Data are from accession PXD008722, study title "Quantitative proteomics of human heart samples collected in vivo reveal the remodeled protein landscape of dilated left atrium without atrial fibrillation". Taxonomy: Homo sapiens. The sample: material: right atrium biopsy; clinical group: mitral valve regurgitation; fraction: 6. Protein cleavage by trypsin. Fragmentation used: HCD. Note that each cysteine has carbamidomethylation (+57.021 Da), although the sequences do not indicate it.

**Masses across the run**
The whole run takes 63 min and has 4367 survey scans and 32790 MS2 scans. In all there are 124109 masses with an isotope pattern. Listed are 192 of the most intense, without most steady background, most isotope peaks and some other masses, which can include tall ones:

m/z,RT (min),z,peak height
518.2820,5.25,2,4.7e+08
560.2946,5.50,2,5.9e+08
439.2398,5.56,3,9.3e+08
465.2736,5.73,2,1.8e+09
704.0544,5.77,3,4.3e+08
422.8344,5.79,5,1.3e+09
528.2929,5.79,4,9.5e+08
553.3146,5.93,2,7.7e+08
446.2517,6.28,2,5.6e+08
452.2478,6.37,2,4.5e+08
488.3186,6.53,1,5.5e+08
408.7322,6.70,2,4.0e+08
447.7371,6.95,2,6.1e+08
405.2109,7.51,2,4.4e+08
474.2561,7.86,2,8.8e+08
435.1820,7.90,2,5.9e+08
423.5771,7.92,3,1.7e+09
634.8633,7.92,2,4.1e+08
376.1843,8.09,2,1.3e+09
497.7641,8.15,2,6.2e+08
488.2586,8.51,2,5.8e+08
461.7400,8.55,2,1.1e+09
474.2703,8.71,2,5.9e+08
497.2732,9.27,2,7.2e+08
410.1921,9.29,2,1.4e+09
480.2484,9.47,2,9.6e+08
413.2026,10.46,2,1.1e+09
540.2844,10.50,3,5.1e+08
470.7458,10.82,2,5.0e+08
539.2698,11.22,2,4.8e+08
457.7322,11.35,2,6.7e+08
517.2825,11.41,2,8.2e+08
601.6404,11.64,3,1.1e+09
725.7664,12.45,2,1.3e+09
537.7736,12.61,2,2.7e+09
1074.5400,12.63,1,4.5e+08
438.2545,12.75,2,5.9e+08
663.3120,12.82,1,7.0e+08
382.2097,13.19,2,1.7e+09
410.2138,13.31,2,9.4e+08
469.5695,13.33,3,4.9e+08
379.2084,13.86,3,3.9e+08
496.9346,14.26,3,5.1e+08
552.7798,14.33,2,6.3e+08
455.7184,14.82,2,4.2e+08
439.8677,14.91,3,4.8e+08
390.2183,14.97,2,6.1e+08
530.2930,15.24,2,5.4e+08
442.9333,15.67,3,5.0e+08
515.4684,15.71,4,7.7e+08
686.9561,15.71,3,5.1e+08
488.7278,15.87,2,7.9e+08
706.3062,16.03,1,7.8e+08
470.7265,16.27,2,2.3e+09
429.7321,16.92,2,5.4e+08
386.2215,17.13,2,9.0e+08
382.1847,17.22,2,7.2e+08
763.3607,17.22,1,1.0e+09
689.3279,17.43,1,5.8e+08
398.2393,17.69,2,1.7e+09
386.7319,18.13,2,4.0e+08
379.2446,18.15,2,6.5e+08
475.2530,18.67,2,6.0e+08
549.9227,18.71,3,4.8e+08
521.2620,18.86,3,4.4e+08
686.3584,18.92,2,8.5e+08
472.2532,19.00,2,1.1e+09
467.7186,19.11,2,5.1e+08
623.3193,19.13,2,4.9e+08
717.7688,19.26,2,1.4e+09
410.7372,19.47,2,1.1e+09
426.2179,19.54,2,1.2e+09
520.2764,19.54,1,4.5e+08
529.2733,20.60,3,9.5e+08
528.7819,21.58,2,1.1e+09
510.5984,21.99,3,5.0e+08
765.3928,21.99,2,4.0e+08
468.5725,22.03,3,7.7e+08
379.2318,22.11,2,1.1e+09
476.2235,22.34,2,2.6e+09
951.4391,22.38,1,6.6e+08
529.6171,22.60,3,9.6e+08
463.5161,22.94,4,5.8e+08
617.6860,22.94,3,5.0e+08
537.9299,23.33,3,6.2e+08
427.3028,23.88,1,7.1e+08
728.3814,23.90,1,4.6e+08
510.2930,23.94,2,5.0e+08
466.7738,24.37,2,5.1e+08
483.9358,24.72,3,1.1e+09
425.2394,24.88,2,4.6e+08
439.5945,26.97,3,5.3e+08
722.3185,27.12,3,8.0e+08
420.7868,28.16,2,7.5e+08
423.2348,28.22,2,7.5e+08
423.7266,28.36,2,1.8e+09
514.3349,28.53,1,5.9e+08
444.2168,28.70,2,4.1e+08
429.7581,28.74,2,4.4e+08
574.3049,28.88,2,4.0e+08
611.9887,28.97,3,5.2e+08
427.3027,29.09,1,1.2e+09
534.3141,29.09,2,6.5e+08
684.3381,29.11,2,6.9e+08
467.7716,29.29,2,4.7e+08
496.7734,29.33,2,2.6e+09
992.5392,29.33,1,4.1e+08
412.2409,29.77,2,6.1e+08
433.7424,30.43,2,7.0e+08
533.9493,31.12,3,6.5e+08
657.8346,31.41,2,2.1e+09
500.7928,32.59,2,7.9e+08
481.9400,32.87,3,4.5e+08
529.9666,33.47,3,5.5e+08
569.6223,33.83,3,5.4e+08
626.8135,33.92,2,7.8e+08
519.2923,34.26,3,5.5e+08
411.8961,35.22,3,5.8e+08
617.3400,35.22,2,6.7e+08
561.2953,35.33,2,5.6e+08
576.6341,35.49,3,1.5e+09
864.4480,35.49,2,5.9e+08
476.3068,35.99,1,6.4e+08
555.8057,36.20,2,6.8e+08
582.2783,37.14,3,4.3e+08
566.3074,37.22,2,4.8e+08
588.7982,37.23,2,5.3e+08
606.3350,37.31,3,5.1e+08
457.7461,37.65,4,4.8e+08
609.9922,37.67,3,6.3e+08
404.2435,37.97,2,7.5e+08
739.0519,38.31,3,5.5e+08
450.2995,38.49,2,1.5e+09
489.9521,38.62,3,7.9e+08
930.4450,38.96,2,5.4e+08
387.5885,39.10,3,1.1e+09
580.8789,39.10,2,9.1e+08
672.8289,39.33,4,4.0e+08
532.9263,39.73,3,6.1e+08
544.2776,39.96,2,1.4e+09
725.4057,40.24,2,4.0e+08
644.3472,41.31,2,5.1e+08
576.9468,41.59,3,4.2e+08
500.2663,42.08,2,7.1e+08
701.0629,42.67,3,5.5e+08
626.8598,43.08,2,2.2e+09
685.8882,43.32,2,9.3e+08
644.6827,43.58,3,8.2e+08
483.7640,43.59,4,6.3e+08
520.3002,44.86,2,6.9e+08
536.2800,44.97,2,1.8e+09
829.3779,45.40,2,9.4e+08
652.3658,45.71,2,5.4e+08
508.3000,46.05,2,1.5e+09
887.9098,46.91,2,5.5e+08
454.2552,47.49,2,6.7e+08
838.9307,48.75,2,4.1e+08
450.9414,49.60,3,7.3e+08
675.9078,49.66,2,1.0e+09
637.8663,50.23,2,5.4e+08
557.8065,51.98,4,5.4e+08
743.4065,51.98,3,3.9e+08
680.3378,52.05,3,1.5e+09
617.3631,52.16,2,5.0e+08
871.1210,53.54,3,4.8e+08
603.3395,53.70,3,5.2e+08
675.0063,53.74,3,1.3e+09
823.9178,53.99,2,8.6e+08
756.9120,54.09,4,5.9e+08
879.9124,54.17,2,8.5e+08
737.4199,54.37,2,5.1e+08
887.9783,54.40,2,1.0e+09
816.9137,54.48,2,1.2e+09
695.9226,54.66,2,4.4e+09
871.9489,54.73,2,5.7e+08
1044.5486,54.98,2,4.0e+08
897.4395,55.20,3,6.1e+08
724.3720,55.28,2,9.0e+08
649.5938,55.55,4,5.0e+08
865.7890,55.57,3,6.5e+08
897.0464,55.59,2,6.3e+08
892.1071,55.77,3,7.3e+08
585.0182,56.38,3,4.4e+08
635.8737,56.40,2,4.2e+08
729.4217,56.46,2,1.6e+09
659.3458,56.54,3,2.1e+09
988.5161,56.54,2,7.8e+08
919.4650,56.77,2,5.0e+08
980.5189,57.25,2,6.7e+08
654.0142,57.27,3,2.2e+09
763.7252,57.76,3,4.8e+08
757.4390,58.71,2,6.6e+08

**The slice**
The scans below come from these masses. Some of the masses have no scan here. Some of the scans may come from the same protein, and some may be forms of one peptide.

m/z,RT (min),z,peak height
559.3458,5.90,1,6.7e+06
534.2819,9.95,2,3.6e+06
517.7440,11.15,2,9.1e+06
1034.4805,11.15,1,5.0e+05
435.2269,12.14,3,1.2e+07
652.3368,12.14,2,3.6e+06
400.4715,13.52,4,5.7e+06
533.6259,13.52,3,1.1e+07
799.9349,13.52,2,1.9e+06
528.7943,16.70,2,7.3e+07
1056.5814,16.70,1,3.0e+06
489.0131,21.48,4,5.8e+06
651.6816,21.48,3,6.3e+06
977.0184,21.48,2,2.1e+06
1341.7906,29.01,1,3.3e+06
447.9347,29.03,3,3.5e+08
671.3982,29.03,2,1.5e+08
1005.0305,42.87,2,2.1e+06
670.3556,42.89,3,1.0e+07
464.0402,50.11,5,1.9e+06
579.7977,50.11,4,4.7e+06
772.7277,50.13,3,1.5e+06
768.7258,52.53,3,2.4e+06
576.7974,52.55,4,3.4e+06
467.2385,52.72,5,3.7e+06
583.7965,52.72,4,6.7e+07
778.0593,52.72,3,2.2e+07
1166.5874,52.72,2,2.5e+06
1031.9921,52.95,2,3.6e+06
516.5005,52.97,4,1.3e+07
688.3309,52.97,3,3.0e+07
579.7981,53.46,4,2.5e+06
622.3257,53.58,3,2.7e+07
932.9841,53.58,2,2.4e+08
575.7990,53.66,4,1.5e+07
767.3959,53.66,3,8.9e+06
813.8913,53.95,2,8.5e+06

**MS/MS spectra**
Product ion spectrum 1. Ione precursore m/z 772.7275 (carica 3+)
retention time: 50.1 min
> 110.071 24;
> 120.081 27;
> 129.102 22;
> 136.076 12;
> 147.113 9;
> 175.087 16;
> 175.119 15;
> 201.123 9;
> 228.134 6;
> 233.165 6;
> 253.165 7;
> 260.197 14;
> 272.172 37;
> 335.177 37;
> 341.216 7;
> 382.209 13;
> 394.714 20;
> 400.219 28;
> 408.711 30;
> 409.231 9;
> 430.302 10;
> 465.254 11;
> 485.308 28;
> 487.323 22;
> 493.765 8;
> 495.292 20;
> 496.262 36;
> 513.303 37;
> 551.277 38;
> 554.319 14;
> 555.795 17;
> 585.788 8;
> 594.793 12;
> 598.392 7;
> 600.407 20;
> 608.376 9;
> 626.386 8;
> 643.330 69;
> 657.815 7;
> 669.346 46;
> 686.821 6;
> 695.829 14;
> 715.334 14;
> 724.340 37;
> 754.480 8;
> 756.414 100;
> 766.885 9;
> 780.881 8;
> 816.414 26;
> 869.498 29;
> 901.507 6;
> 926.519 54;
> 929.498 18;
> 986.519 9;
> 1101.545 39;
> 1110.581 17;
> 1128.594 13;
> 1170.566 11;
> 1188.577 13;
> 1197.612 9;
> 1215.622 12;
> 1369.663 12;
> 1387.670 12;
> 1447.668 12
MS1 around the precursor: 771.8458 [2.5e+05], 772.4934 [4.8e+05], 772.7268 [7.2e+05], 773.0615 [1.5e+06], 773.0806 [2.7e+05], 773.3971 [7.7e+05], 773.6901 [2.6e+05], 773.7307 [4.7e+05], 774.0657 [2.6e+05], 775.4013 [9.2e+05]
Putative peptide: IRFHDFLGDSW(ox)GILFSHPR
Conf.: 90%
Other candidates: none found
Identified fragments: immonium H (110.071), immonium F (120.081), y1 (175.119), b2-NH3 (253.165), y2 (272.172), b5++ (335.177), b6++ (408.711), y3 (409.231), b7++ (465.254), b8++ (493.765), y4 (496.262), b9++ (551.277), b4 (554.319), y9-H2O++ (555.795), b10-H2O++ (585.788), b10++ (594.793), y5 (643.330), b5 (669.346), b11-H2O++ (686.821), b11++ (695.829), b12-H2O++ (715.334), b12++ (724.340), y6 (756.414), b13++ (780.881), b6 (816.414), y7 (869.498), a7 (901.507), y8 (926.519), b7 (929.498), b8 (986.519), b9 (1101.545), y9-H2O (1110.581), y9 (1128.594), b10-H2O (1170.566), b10 (1188.577), y10-H2O (1197.612), y10 (1215.622), y12-H2O (1369.663), y12 (1387.670), b12 (1447.668)

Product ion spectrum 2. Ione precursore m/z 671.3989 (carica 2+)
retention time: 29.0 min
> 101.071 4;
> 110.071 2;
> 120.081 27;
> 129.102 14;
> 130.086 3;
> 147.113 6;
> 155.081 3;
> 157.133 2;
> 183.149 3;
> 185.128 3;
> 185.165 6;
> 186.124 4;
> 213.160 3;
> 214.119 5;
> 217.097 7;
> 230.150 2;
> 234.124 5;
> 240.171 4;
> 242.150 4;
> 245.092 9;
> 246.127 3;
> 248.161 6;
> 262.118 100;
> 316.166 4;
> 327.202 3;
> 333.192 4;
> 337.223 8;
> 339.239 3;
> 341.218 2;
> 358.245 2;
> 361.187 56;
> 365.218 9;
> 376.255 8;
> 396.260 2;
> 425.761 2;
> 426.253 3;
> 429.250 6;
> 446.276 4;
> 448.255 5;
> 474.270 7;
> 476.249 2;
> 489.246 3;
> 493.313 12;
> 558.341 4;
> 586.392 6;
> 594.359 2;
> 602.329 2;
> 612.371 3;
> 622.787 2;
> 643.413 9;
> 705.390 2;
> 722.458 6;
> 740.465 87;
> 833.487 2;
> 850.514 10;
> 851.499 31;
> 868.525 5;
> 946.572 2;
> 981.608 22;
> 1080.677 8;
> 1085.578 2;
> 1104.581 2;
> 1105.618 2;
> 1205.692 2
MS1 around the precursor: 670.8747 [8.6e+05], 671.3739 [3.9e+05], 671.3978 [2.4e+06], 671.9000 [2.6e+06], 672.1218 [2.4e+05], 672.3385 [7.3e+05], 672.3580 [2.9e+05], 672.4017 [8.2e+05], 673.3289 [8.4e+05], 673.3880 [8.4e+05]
Putative peptide: FNVIQPGPIKTK
Conf.: 99%
Other candidates: none found
Identified fragments: immonium Q (101.071), immonium F (120.081), y1-H2O (129.102), y1-NH3 (130.086), y1 (147.113), int PG (155.081), int VI-CO (185.165), int NV-CO (186.124), int VI (213.160), int NV (214.119), y2-H2O (230.150), a2 (234.124), int IQ (242.150), b2-NH3 (245.092), y2 (248.161), b2 (262.118), int NVI (327.202), a3 (333.192), int PIK (339.239), int VIQ (341.218), y3-H2O (358.245), b3 (361.187), int PGPI (365.218), y3 (376.255), int GPIK (396.260), y8-H2O++ (425.761), y8-NH3++ (426.253), a4 (446.276), b4 (474.270), int PGPIK (493.313), y5 (586.392), int PGPIKT (594.359), b5 (602.329), y6 (643.413), y7-H2O (722.458), y7 (740.465), y8-H2O (850.514), y8-NH3 (851.499), y8 (868.525), y9 (981.608), y10 (1080.677)

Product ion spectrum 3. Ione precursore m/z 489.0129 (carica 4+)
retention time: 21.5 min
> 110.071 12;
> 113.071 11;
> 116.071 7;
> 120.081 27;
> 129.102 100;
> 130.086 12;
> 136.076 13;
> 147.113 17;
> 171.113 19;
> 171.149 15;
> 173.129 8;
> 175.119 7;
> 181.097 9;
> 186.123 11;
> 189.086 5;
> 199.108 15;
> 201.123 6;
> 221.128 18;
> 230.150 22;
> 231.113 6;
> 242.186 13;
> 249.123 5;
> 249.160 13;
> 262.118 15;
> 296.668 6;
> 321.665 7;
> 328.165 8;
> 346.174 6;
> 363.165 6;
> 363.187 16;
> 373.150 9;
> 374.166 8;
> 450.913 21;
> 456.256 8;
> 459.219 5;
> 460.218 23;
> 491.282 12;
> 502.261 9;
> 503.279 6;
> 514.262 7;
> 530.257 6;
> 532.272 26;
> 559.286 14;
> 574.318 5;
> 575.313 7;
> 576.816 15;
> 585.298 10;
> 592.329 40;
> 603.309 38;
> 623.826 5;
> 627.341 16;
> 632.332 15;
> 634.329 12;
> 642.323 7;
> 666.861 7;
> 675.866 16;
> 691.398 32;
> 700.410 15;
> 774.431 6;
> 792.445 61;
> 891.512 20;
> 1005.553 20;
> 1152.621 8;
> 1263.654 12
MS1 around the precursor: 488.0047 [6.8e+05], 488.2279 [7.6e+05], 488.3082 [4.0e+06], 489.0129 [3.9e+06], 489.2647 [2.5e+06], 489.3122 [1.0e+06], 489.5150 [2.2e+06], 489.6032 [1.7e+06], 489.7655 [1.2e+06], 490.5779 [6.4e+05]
Putative peptide: TKSTGGAPTFNVTVTKTDK
Conf.: 99%
Other candidates: none found
Identified fragments: immonium F (120.081), y1-H2O (129.102), y1-NH3 (130.086), y1 (147.113), int PT-CO (171.113), int VT-CO (173.129), int PT-H2O (181.097), int ST (189.086), int PT (199.108), int VT (201.123), int TF-CO (221.128), b2 (230.150), int TF-H2O (231.113), int TF (249.123), int FN (262.118), y5++ (296.668), int PTF-H2O (328.165), int PTF (346.174), int TFN (363.165), y3 (363.187), y12+++ (450.913), int PTFN (460.218), y4 (491.282), y9++ (503.279), b6-H2O (514.262), b6 (532.272), int PTFNV (559.286), y5-H2O (574.318), a7 (575.313), y10++ (576.816), b7-H2O (585.298), y5 (592.329), b7 (603.309), y11++ (627.341), y12-H2O++ (666.861), y12++ (675.866), y6 (691.398), y7-H2O (774.431), y7 (792.445), y8 (891.512), y9 (1005.553), y10 (1152.621)

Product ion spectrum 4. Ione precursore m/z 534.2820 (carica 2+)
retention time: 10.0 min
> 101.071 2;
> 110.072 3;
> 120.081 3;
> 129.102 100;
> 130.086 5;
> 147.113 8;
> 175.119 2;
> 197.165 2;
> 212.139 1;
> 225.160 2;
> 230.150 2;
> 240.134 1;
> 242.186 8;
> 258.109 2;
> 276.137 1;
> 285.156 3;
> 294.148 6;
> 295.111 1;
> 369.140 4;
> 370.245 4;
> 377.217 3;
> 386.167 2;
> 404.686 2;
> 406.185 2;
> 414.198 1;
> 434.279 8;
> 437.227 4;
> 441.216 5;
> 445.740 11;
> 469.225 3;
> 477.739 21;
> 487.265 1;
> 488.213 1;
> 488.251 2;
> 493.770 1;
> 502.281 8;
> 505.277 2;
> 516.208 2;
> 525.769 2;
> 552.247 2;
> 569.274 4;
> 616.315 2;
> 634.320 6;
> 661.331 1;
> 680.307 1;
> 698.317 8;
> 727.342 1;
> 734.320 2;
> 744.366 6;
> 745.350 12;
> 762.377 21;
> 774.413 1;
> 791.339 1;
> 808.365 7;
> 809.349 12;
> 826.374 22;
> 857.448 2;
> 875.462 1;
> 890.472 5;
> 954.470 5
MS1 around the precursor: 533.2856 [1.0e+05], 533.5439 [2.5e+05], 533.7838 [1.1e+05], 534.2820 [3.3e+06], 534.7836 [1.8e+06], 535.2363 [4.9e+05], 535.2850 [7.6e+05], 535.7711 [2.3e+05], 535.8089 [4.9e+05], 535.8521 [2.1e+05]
Putative peptide: IKQEQFM(ox)K
Conf.: 99%
Other candidates: none found
Identified fragments: immonium Q (101.071), immonium F (120.081), y1-H2O (129.102), y1-NH3 (130.086), y1 (147.113), b2-NH3 (225.160), y2-CH4SO (230.150), b2 (242.186), y2-H2O (276.137), y2 (294.148), b3 (370.245), y3-CH4SO (377.217), int QEQ (386.167), y6-H2O++ (404.686), y3 (441.216), y7-CH4SO++ (445.740), y7-NH3++ (469.225), y7++ (477.739), p-CH4SO++ (502.281), y4-CH4SO (505.277), p-NH3++ (525.769), y4-NH3 (552.247), y4 (569.274), y5-CH4SO (634.320), y5-H2O (680.307), y5 (698.317), y6-CH4SO (762.377), b6 (774.413), y6-H2O (808.365), y6-NH3 (809.349), y6 (826.374), b7-CH4SO (857.448), y7-CH4SO (890.472), y7 (954.470)

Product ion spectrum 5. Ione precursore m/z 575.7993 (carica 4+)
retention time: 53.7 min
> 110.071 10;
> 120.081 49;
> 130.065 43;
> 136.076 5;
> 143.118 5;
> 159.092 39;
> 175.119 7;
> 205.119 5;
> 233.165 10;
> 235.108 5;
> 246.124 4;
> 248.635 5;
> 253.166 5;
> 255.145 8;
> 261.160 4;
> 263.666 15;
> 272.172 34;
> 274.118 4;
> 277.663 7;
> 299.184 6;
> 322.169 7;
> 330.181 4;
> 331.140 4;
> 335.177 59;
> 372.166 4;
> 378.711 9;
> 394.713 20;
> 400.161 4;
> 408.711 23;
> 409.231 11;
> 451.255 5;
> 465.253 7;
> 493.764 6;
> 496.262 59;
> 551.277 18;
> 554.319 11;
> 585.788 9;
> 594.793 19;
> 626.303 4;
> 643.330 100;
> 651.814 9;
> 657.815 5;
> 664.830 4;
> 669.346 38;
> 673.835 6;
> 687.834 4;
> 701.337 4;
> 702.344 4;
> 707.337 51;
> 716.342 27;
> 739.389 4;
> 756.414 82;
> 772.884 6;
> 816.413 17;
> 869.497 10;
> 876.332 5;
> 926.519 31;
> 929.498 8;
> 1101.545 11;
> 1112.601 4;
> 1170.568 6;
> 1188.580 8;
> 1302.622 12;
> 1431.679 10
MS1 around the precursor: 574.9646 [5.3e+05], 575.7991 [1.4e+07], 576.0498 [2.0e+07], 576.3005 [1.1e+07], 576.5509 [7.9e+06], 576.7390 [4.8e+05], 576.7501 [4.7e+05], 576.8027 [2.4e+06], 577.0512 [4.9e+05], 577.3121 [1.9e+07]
Against scan 1, this peptide measures about 15.99 Da lighter. Recurring here: scan 1's y1, y2, y3, y4, y5, y6, y7 and y8. Shifted by that mass, divided by the ion's charge: scan 1's b11++ to 687.834, b12 to 1431.679, b12++ to 716.342, b13++ to 772.884, y9 to 1112.601.
Putative peptide: IRFHDFLGDSWGILFSHPR
Conf.: 99%
Other candidates: none found
Identified fragments: immonium H (110.071), immonium F (120.081), immonium W (159.092), y1 (175.119), y3++ (205.119), int FL-CO (233.165), int FS (235.108), int SW-CO (246.124), y4++ (248.635), b2-NH3 (253.166), y2-NH3 (255.145), int FL (261.160), y2 (272.172), int SW (274.118), b4++ (277.663), y5++ (322.169), int SWG (331.140), b5++ (335.177), int FSH (372.166), y6++ (378.711), int FHD (400.161), b6++ (408.711), y3 (409.231), b7++ (465.253), b8++ (493.764), y4 (496.262), b9++ (551.277), b4 (554.319), b10-H2O++ (585.788), b10++ (594.793), y5-NH3 (626.303), y5 (643.330), b5 (669.346), b11++ (687.834), b12-H2O++ (707.337), b12++ (716.342), y6-NH3 (739.389), y6 (756.414), b13++ (772.884), b6 (816.413), y7 (869.497), y8 (926.519), b7 (929.498), b9 (1101.545), y9 (1112.601), b10-H2O (1170.568), b10 (1188.580), b12 (1431.679)

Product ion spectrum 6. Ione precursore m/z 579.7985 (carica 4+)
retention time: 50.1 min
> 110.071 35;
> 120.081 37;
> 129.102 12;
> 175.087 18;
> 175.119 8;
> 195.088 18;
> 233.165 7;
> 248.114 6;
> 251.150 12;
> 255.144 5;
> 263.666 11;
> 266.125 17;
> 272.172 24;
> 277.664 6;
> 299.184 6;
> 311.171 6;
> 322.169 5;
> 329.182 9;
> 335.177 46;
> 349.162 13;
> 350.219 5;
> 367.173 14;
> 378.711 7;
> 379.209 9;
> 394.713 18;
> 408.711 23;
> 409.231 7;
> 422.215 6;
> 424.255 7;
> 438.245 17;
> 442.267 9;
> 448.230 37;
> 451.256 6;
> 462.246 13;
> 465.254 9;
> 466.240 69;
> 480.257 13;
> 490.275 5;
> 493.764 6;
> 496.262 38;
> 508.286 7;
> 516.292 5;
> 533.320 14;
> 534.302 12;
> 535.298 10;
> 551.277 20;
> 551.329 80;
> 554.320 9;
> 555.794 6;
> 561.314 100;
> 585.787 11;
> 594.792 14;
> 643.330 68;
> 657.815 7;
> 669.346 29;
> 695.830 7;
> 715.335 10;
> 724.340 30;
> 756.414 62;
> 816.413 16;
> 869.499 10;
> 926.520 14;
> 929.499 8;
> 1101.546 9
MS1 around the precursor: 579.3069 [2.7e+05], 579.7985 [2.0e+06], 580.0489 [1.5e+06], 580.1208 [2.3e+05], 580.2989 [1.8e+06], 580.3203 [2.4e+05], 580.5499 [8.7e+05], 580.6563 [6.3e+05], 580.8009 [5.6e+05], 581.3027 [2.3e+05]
The same neutral mass as scan 1, in a different charge state and at about the same time. Shared peaks include that scan's y1, y2, y3, y4, y5, y6, y7 and y8.
Putative peptide: IRFHDFLGDSW(ox)GILFSHPR
Conf.: 90%
Other candidates: none found
Identified fragments: immonium H (110.071), immonium F (120.081), y1 (175.119), y2-NH3 (255.144), y2 (272.172), b4++ (277.664), y5++ (322.169), b5++ (335.177), y6++ (378.711), b6++ (408.711), y3 (409.231), b7++ (465.254), b8++ (493.764), y4 (496.262), b9++ (551.277), b4 (554.320), y9-H2O++ (555.794), b10-H2O++ (585.787), b10++ (594.792), y5 (643.330), b5 (669.346), b11++ (695.830), b12-H2O++ (715.335), b12++ (724.340), y6 (756.414), b6 (816.413), y7 (869.499), y8 (926.520), b7 (929.499), b9 (1101.546)

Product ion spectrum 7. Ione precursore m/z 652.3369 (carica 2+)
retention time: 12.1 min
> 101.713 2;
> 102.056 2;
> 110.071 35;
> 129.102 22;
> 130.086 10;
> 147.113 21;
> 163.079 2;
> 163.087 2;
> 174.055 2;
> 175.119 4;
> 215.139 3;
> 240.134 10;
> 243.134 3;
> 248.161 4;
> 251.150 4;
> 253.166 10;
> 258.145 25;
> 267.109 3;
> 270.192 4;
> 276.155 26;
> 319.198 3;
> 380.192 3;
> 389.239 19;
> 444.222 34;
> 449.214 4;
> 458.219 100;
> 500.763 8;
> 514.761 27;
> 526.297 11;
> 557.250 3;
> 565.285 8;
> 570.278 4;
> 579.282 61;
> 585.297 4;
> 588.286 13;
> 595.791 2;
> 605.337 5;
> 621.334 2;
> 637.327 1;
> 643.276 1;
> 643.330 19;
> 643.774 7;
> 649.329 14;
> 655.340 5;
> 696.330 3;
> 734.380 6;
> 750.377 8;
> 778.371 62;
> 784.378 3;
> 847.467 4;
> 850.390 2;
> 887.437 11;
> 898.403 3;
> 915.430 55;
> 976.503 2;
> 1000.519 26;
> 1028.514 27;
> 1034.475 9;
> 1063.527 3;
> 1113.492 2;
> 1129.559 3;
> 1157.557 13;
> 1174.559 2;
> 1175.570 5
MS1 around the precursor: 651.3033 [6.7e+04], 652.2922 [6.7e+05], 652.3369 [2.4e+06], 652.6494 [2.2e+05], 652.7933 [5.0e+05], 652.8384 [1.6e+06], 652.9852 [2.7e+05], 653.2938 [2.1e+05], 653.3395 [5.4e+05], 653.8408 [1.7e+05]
Putative peptide: IRSYEEHLEK
Conf.: 99%
Other candidates: none found
Identified fragments: immonium E (102.056), immonium H (110.071), y1-H2O (129.102), y1-NH3 (130.086), y1 (147.113), int LE-CO (215.139), int LE (243.134), int HL (251.150), b2-NH3 (253.166), y2-H2O (258.145), int EH (267.109), b2 (270.192), y2 (276.155), int EHL (380.192), y3 (389.239), b7-H2O++ (449.214), b7++ (458.219), b8++ (514.761), y4 (526.297), b9-H2O++ (570.278), b9++ (579.282), y9++ (595.791), a5 (621.334), y5-H2O (637.327), p-H2O++ (643.330), b5 (649.329), y5 (655.340), a6 (750.377), b6 (778.371), y6 (784.378), a7 (887.437), b7-NH3 (898.403), b7 (915.430), a8 (1000.519), b8 (1028.514), y8 (1034.475), a9 (1129.559), b9 (1157.557)

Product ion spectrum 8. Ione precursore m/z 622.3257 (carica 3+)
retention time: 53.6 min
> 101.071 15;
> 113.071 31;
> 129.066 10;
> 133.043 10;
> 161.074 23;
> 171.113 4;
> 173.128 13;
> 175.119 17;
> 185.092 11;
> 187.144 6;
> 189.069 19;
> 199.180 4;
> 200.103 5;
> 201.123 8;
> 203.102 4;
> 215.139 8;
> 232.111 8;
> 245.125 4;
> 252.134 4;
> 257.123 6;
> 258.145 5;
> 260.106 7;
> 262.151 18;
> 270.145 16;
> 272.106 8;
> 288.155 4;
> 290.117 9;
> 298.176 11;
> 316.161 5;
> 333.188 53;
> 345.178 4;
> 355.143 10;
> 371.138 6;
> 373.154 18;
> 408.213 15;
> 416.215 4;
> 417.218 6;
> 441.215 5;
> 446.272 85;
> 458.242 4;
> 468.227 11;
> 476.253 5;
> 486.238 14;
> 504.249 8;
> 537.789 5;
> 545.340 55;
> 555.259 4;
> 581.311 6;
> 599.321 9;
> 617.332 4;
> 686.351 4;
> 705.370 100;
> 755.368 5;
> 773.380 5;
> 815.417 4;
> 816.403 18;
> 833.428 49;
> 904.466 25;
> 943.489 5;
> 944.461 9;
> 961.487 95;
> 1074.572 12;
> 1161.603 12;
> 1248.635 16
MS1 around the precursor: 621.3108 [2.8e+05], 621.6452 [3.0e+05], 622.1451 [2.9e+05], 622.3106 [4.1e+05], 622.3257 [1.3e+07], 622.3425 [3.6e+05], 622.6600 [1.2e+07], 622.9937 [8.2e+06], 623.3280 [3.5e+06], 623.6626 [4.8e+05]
Putative peptide: GMTTLLSSLGAQCVIASR
Conf.: 99%
Other candidates: none found
Identified fragments: immonium Q (101.071), int GA (129.066), immonium C(cam) (133.043), a2 (161.074), int LG (171.113), int LS-CO (173.128), y1 (175.119), int TT-H2O (185.092), int TL-CO (187.144), b2 (189.069), int AQ (200.103), int LS (201.123), int TT (203.102), int TL (215.139), int CV-CO (232.111), y2-NH3 (245.125), int GAQ (257.123), int SLG (258.145), int CV (260.106), y2 (262.151), int LSS-H2O (270.145), b3-H2O (272.106), int LSS (288.155), b3 (290.117), y3-NH3 (316.161), y3 (333.188), int SSLG (345.178), b4-H2O (373.154), y7-H2O++ (408.213), y7++ (417.218), y4 (446.272), a5 (476.253), b5-H2O (486.238), b5 (504.249), y10++ (537.789), y5 (545.340), y11++ (581.311), b6-H2O (599.321), b6 (617.332), b7-H2O (686.351), y6 (705.370), b8-H2O (773.380), y7-H2O (815.417), y7-NH3 (816.403), y7 (833.428), b10-H2O (943.489), y9-NH3 (944.461), y10 (1074.572), y11 (1161.603), y12 (1248.635)

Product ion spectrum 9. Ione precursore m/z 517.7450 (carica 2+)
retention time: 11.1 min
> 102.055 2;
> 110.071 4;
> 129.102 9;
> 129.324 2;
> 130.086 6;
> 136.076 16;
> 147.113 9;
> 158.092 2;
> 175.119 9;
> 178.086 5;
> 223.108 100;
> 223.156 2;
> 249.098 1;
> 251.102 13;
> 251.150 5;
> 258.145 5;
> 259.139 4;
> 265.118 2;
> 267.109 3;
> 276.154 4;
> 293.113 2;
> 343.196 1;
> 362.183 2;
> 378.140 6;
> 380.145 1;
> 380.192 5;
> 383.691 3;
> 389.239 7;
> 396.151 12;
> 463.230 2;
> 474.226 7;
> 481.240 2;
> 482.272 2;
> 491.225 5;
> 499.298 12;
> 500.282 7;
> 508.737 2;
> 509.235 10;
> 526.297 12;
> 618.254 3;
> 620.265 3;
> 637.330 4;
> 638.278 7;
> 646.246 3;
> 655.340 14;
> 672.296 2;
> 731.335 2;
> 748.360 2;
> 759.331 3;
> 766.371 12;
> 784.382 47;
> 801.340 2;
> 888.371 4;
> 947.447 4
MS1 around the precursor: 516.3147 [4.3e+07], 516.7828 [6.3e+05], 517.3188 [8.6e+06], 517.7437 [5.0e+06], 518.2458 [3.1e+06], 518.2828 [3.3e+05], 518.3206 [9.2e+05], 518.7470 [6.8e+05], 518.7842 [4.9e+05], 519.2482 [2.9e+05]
Compared with scan 7, the neutral mass is about 269.18 Da lighter. Recurring here: that scan's y1, y2, y3, y4, y5 and y6. Shifted by that mass: scan 7's b5 to 380.145 (b3 here), b7 to 646.246 (b5 here), b8 to 759.331 (b6 here), b9 to 888.371 (b7 here).
Putative peptide: SYEEHLEK
Conf.: 99%
Other candidates: none found
Identified fragments: immonium E (102.055), immonium H (110.071), y1-H2O (129.102), y1-NH3 (130.086), immonium Y (136.076), y1 (147.113), a2 (223.108), int HL-CO (223.156), int EH-H2O (249.098), b2 (251.102), int HL (251.150), y2-H2O (258.145), int YE-CO (265.118), int EH (267.109), y2 (276.154), int YE (293.113), int EHL-H2O (362.183), int EEH-H2O (378.140), b3 (380.145), int EHL (380.192), y6-H2O++ (383.691), y3 (389.239), int EEH (396.151), y7++ (474.226), p-H2O++ (508.737), int EEHL (509.235), y4 (526.297), a5 (618.254), y5-H2O (637.330), b5 (646.246), y5 (655.340), a6 (731.335), b6 (759.331), y6-H2O (766.371), y6 (784.382), b7 (888.371), y7 (947.447)

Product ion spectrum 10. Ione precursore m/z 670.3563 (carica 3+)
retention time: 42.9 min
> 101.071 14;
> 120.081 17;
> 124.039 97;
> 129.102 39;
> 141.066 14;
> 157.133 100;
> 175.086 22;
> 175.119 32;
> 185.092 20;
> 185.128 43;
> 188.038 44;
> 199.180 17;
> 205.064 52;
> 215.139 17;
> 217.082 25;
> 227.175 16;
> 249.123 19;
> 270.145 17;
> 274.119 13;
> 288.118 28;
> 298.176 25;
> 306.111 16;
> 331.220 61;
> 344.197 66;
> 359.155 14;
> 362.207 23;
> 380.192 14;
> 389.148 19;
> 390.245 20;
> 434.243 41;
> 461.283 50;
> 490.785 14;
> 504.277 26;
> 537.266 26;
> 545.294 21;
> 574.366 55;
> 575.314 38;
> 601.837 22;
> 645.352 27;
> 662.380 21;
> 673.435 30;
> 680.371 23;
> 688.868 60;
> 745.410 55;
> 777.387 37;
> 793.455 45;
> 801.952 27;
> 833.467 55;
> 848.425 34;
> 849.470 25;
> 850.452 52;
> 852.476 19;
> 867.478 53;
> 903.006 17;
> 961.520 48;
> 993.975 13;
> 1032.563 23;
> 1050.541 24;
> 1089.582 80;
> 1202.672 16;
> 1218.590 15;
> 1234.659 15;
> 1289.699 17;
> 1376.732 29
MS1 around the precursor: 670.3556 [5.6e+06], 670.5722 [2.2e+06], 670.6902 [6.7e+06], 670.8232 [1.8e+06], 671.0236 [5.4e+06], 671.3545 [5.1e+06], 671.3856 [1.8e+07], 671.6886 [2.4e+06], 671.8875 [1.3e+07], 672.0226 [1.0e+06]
Putative peptide: GM(ox)TTLLSSLGAQCVIASRK
Conf.: 99%
Other candidates: none found
Identified fragments: immonium Q (101.071), y1-H2O (129.102), b2-CH4SO (141.066), b2 (205.064), b3 (306.111), b4-H2O (389.148), y3 (390.245), y4 (461.283), y10++ (545.294), y5 (574.366), y11++ (601.837), y12++ (645.352), y6 (673.435), y13++ (688.868), y14++ (745.410), y15++ (801.952), y7 (833.467), y16++ (852.476), y17++ (903.006), y8 (961.520), y9 (1032.563), y10 (1089.582), y11 (1202.672), y12 (1289.699), y13 (1376.732)

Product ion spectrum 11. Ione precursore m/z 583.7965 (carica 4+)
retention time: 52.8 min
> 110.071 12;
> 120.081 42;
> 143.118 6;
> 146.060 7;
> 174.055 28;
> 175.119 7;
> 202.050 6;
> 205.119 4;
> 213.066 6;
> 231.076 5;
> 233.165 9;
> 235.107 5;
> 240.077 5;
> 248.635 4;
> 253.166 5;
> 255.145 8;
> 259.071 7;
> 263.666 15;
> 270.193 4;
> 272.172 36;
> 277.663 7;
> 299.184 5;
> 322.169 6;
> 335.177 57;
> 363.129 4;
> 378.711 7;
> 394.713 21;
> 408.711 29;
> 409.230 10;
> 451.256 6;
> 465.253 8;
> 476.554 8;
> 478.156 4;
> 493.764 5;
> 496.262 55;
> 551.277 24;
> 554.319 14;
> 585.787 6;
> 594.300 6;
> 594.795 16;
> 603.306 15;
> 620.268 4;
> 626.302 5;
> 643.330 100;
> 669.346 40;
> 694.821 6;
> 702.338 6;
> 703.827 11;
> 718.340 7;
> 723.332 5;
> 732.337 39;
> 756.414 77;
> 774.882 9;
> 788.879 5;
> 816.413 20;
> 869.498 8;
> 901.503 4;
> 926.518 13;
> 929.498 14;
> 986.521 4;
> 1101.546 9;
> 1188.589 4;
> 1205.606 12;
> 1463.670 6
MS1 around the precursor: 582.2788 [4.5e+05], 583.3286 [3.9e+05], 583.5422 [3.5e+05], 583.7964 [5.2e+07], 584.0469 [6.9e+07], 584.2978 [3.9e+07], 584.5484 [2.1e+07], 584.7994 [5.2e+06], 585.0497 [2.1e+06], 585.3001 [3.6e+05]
Relative to scan 5, the neutral mass is about 31.99 Da heavier. Shared peaks include that scan's y4, y4++, y5, y5++, y6, y6++, y7 and y8. Shifted by that mass, divided by the ion's charge: scan 5's b11++ to 703.827, b12 to 1463.670, b12++ to 732.337, b13++ to 788.879.
Putative peptide: IRFHDFLGDSW(diox)GILFSHPR
Conf.: 90%
Other candidates: none found
Identified fragments: immonium H (110.071), immonium F (120.081), y1 (175.119), y3++ (205.119), int FS (235.107), y4++ (248.635), b2-NH3 (253.166), y2-NH3 (255.145), b2 (270.193), y2 (272.172), b4++ (277.663), y5++ (322.169), b5++ (335.177), int SW(diox)G (363.129), y6++ (378.711), b6++ (408.711), y3 (409.230), b7++ (465.253), int GDSW(diox) (478.156), b8++ (493.764), y4 (496.262), b9++ (551.277), b4 (554.319), b10-H2O++ (585.787), b10++ (594.795), y5-NH3 (626.302), y5 (643.330), b5 (669.346), b11-H2O++ (694.821), y12++ (702.338), b11++ (703.827), b12-H2O++ (723.332), b12++ (732.337), y6 (756.414), b13++ (788.879), b6 (816.413), y7 (869.498), a7 (901.503), y8 (926.518), b7 (929.498), b8 (986.521), b9 (1101.546), b10 (1188.589), b12 (1463.670)

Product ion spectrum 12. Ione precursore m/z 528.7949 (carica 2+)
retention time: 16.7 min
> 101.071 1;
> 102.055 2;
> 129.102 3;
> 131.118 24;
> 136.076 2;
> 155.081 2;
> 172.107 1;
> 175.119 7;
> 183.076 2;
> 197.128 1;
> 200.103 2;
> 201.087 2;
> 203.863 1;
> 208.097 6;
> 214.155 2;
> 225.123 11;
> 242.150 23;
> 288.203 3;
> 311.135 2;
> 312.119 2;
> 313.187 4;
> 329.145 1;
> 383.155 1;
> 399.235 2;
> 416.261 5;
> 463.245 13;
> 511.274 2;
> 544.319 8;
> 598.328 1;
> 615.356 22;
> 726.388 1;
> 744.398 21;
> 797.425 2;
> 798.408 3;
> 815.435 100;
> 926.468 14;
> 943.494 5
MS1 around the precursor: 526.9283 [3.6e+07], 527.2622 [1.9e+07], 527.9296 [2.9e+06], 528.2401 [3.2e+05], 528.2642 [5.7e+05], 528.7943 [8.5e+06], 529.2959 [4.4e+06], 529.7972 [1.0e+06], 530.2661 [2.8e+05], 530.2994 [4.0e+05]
Putative peptide: LQAEAQQLR
Conf.: 99%
Other candidates: none found
Identified fragments: immonium Q (101.071), immonium E (102.055), int QA-CO (172.107), y1 (175.119), int AE-H2O (183.076), int QA (200.103), int AE (201.087), a2 (214.155), b2-NH3 (225.123), b2 (242.150), y2 (288.203), int QAE-H2O (311.135), b3 (313.187), int QAE (329.145), y3-NH3 (399.235), y3 (416.261), y8-H2O++ (463.245), y4 (544.319), y5-NH3 (598.328), y5 (615.356), y6-H2O (726.388), y6 (744.398), y7-H2O (797.425), y7-NH3 (798.408), y7 (815.435), y8-NH3 (926.468), y8 (943.494)

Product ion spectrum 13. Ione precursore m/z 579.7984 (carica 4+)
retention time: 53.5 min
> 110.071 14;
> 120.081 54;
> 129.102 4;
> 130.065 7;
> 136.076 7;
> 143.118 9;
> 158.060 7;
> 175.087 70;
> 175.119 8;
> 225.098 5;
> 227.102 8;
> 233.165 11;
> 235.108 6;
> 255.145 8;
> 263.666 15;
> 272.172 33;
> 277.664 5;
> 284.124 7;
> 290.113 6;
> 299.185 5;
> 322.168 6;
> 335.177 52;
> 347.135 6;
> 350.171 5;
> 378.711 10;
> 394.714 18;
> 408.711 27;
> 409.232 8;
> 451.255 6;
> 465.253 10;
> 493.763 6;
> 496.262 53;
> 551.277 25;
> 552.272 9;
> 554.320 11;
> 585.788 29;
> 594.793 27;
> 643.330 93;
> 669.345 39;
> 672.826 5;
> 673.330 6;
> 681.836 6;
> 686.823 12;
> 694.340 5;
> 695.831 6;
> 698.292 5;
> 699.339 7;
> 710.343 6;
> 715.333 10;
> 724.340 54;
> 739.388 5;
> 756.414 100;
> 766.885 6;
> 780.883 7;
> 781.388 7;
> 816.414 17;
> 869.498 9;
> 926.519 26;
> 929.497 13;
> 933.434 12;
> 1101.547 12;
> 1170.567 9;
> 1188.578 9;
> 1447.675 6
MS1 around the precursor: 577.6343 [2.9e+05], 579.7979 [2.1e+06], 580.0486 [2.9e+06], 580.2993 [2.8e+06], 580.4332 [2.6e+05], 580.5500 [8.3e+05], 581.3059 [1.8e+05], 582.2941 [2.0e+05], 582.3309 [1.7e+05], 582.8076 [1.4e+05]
Same precursor as scan 6, but 3 min later. Recurring here: scan 6's y3, y4, y5, y5++, y6, y6++, y7 and y8.
Putative peptide: IRFHDFLGDSW(ox)GILFSHPR
Conf.: 90%
Other candidates: none found
Identified fragments: immonium H (110.071), immonium F (120.081), y1 (175.119), int SH (225.098), int FS (235.108), y2-NH3 (255.145), y2 (272.172), b4++ (277.664), int SW(ox) (290.113), y5++ (322.168), b5++ (335.177), int SW(ox)G (347.135), y6++ (378.711), b6++ (408.711), y3 (409.232), b7++ (465.253), b8++ (493.763), y4 (496.262), b9++ (551.277), b4 (554.320), b10-H2O++ (585.788), b10++ (594.793), y5 (643.330), b5 (669.345), b11-H2O++ (686.823), y12++ (694.340), b11++ (695.831), b12-H2O++ (715.333), b12++ (724.340), y6-NH3 (739.388), y6 (756.414), b13++ (780.883), b13++ 13C (781.388), b6 (816.414), y7 (869.498), y8 (926.519), b7 (929.497), b9 (1101.547), b10-H2O (1170.567), b10 (1188.578), b12 (1447.675)

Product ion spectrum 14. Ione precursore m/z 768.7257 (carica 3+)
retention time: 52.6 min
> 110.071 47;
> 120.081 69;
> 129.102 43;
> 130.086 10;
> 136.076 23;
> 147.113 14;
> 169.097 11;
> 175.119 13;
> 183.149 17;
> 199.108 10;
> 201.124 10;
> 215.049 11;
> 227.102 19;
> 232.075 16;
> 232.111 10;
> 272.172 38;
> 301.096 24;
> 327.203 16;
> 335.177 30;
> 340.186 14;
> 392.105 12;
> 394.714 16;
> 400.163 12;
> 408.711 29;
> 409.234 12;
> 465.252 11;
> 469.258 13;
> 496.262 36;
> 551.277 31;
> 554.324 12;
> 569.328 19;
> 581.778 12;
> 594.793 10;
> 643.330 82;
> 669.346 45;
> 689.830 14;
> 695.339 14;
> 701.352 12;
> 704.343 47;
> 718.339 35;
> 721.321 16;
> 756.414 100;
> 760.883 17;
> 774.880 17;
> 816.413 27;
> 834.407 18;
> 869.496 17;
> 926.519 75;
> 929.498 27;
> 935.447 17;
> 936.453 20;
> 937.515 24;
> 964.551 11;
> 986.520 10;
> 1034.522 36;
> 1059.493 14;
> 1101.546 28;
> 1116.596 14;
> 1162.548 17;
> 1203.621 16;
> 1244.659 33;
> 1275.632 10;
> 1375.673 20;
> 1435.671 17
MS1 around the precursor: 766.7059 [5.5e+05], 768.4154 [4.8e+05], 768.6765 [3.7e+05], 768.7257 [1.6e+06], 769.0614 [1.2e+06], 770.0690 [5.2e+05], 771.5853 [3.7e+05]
Against scan 5, this peptide measures about 3.99 Da heavier. Shared peaks include that scan's y1, y2, y3, y4, y5, y6, y7 and y8. Moved by the same mass, divided by the ion's charge: scan 5's b11++ to 689.830, b12 to 1435.671, b12++ to 718.339, b13++ to 774.880, y9 to 1116.596.
Putative peptide: IRFHDFLGDSW(kyn)GILFSHPR
Conf.: 90%
Other candidates: none found
Identified fragments: immonium H (110.071), immonium F (120.081), y1 (175.119), y2 (272.172), b5++ (335.177), int FHD (400.163), b6++ (408.711), y3 (409.234), b7++ (465.252), y4 (496.262), b9++ (551.277), b4 (554.324), b10++ (594.793), y5 (643.330), b5 (669.346), b11++ (689.830), b12++ (718.339), y6 (756.414), b13++ (774.880), b6 (816.413), y7 (869.496), y8 (926.519), b7 (929.498), y16-H2O++ (935.447), b8 (986.520), b9 (1101.546), y9 (1116.596), y10 (1203.621), y12 (1375.673), b12 (1435.671)

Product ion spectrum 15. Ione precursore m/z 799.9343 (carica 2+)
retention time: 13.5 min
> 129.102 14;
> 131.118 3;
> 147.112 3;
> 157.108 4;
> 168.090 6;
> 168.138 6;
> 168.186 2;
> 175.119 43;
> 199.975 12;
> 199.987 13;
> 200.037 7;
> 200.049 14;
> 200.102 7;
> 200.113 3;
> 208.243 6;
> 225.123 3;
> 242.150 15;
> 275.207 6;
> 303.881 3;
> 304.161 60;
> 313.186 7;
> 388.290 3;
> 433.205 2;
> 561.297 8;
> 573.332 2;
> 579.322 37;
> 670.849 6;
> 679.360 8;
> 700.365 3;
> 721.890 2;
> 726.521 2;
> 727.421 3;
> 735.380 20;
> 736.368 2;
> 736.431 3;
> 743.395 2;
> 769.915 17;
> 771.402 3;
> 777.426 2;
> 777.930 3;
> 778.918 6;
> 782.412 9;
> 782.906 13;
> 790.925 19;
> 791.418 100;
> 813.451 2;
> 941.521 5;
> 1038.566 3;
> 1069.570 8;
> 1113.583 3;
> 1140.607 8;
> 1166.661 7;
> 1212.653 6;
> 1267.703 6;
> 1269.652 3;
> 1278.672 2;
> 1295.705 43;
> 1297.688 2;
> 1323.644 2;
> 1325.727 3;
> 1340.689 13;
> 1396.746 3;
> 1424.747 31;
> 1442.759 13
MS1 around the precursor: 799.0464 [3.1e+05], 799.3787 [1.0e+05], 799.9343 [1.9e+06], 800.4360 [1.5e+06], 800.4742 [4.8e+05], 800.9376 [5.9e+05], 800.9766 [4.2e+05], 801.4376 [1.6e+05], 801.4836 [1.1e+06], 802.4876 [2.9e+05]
Against scan 12, the neutral mass is about 542.28 Da heavier. The peaks in common include that scan's b2, b3 and y1.
Putative peptide: LQAEAQQLRKEER
Conf.: 99%
Other candidates: none found
Identified fragments: y1-H2O (157.108), y1 (175.119), int QA (200.102), b2-NH3 (225.123), b2 (242.150), y2 (304.161), b3 (313.186), y3 (433.205), y4 (561.297), y9++ (579.322), y11-NH3++ (670.849), y11++ (679.360), y5-NH3 (700.365), y12++ (743.395), p-H2O++ (790.925), p-NH3++ (791.418), y6-NH3 (813.451), y7-NH3 (941.521), b9 (1038.566), y8-NH3 (1069.570), y9-NH3 (1140.607), b10 (1166.661), a11 (1267.703), y10-NH3 (1269.652), b11-NH3 (1278.672), b11 (1295.705), y11-NH3 (1340.689), a12 (1396.746), b12 (1424.747)

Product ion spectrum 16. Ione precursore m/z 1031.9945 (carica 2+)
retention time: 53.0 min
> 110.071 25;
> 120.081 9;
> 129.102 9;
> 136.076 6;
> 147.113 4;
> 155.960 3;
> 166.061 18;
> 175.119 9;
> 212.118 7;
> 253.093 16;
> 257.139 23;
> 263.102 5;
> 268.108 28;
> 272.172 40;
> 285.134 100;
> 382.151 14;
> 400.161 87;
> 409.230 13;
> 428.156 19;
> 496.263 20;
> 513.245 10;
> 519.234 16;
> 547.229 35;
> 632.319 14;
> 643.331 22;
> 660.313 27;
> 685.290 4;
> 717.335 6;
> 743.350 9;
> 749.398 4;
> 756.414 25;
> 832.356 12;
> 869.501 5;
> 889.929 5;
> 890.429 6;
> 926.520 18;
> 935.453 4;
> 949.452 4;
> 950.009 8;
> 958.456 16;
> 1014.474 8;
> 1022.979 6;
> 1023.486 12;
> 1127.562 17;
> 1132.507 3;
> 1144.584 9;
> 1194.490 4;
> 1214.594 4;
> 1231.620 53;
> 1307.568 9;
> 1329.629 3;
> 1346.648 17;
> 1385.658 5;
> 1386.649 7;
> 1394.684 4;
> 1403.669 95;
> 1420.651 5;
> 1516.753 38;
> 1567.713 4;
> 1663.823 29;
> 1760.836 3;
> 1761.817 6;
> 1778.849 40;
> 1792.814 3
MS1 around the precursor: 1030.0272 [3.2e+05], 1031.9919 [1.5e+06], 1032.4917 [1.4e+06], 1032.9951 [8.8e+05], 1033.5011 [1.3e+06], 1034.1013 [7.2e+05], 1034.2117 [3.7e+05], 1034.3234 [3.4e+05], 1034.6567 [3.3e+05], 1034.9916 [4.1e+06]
Relative to scan 11, the neutral mass is about 269.18 Da lighter. The peaks in common include that scan's y1, y2, y3, y4, y5, y6, y7 and y8. Moved by the same mass: scan 11's b4 to 285.134 (b2 here), b5 to 400.161 (b3 here), b6 to 547.229 (b4 here), b7 to 660.313 (b5 here), b8 to 717.335 (b6 here).
Putative peptide: FHDFLGDSW(diox)GILFSHPR
Conf.: 90%
Other candidates: none found
Identified fragments: immonium H (110.071), immonium F (120.081), y1 (175.119), int HD (253.093), a2 (257.139), int DF (263.102), y2 (272.172), b2 (285.134), b3-H2O (382.151), b3 (400.161), y3 (409.230), y4 (496.263), int HDFL (513.245), a4 (519.234), b4 (547.229), a5 (632.319), y5 (643.331), b5 (660.313), b6 (717.335), y6 (756.414), b7 (832.356), y7 (869.501), y15++ (889.929), y15++ 13C (890.429), y8 (926.520), y16-H2O++ (949.452), y16++ (958.456), p-H2O++ (1022.979), p-NH3++ (1023.486), y9-NH3 (1127.562), y9 (1144.584), b10 (1194.490), y10-NH3 (1214.594), y10 (1231.620), b11 (1307.568), y11-NH3 (1329.629), y11 (1346.648), y12-H2O (1385.658), y12-NH3 (1386.649), y12 (1403.669), b12 (1420.651), y13 (1516.753), b13 (1567.713), y14 (1663.823), y15-H2O (1760.836), y15-NH3 (1761.817), y15 (1778.849)

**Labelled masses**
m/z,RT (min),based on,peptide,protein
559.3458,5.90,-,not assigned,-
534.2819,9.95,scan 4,IKQEQFM(ox)K,MRPS15
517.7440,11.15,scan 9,SYEEHLEK,MRPS15
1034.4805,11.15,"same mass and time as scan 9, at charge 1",SYEEHLEK,MRPS15
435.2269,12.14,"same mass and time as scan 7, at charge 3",IRSYEEHLEK,MRPS15
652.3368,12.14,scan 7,IRSYEEHLEK,MRPS15
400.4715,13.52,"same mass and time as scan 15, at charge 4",LQAEAQQLRKEER,CDC37
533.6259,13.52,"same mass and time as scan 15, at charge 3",LQAEAQQLRKEER,CDC37
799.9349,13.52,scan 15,LQAEAQQLRKEER,CDC37
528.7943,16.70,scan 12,LQAEAQQLR,CDC37
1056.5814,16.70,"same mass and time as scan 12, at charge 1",LQAEAQQLR,CDC37
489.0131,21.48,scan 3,TKSTGGAPTFNVTVTKTDK,PFN1
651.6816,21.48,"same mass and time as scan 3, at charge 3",TKSTGGAPTFNVTVTKTDK,PFN1
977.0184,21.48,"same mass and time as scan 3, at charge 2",TKSTGGAPTFNVTVTKTDK,PFN1
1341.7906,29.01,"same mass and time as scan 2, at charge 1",FNVIQPGPIKTK,DECR1
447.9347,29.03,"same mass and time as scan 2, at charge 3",FNVIQPGPIKTK,DECR1
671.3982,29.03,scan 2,FNVIQPGPIKTK,DECR1
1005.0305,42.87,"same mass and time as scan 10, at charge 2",GM(ox)TTLLSSLGAQCVIASRK,DECR1
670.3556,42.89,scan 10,GM(ox)TTLLSSLGAQCVIASRK,DECR1
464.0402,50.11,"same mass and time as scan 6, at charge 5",IRFHDFLGDSW(ox)GILFSHPR,PRDX6
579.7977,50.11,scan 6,IRFHDFLGDSW(ox)GILFSHPR,PRDX6
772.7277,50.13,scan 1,IRFHDFLGDSW(ox)GILFSHPR,PRDX6
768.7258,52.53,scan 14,IRFHDFLGDSW(kyn)GILFSHPR,PRDX6
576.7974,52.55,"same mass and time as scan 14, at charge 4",IRFHDFLGDSW(kyn)GILFSHPR,PRDX6
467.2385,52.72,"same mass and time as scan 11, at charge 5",IRFHDFLGDSW(diox)GILFSHPR,PRDX6
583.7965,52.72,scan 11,IRFHDFLGDSW(diox)GILFSHPR,PRDX6
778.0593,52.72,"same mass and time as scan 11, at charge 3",IRFHDFLGDSW(diox)GILFSHPR,PRDX6
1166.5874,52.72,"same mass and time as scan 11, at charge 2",IRFHDFLGDSW(diox)GILFSHPR,PRDX6
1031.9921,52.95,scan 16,FHDFLGDSW(diox)GILFSHPR,PRDX6
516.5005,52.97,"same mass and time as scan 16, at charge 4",FHDFLGDSW(diox)GILFSHPR,PRDX6
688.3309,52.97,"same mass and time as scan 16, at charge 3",FHDFLGDSW(diox)GILFSHPR,PRDX6
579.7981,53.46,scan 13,IRFHDFLGDSW(ox)GILFSHPR,PRDX6
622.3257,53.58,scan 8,GMTTLLSSLGAQCVIASR,DECR1
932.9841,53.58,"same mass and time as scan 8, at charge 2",GMTTLLSSLGAQCVIASR,DECR1
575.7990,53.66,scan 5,IRFHDFLGDSWGILFSHPR,PRDX6
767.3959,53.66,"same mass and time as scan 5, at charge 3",IRFHDFLGDSWGILFSHPR,PRDX6
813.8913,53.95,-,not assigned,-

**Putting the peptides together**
- Scans 1, 5, 6, 11, 13, 14 and 16: 2 peptides of Peroxiredoxin-6 (PRDX6, P30041). These scans cover residues 23-41 of its 224 residues.
- Scans 2, 8 and 10: 3 peptides of 2,4-dienoyl-CoA reductase [(3E)-enoyl-CoA-producing], mitochondrial (DECR1, Q16698). These scans cover residues 74-92 and 235-246 of its 335 residues.
- Scans 4, 7 and 9: 3 peptides of Small ribosomal subunit protein uS15m (MRPS15, P82914). These scans cover residues 106-113 and 136-145 of its 257 residues.
- Scans 12 and 15: 2 peptides of Hsp90 co-chaperone Cdc37 (CDC37, Q16543). These scans cover residues 84-96 of its 378 residues.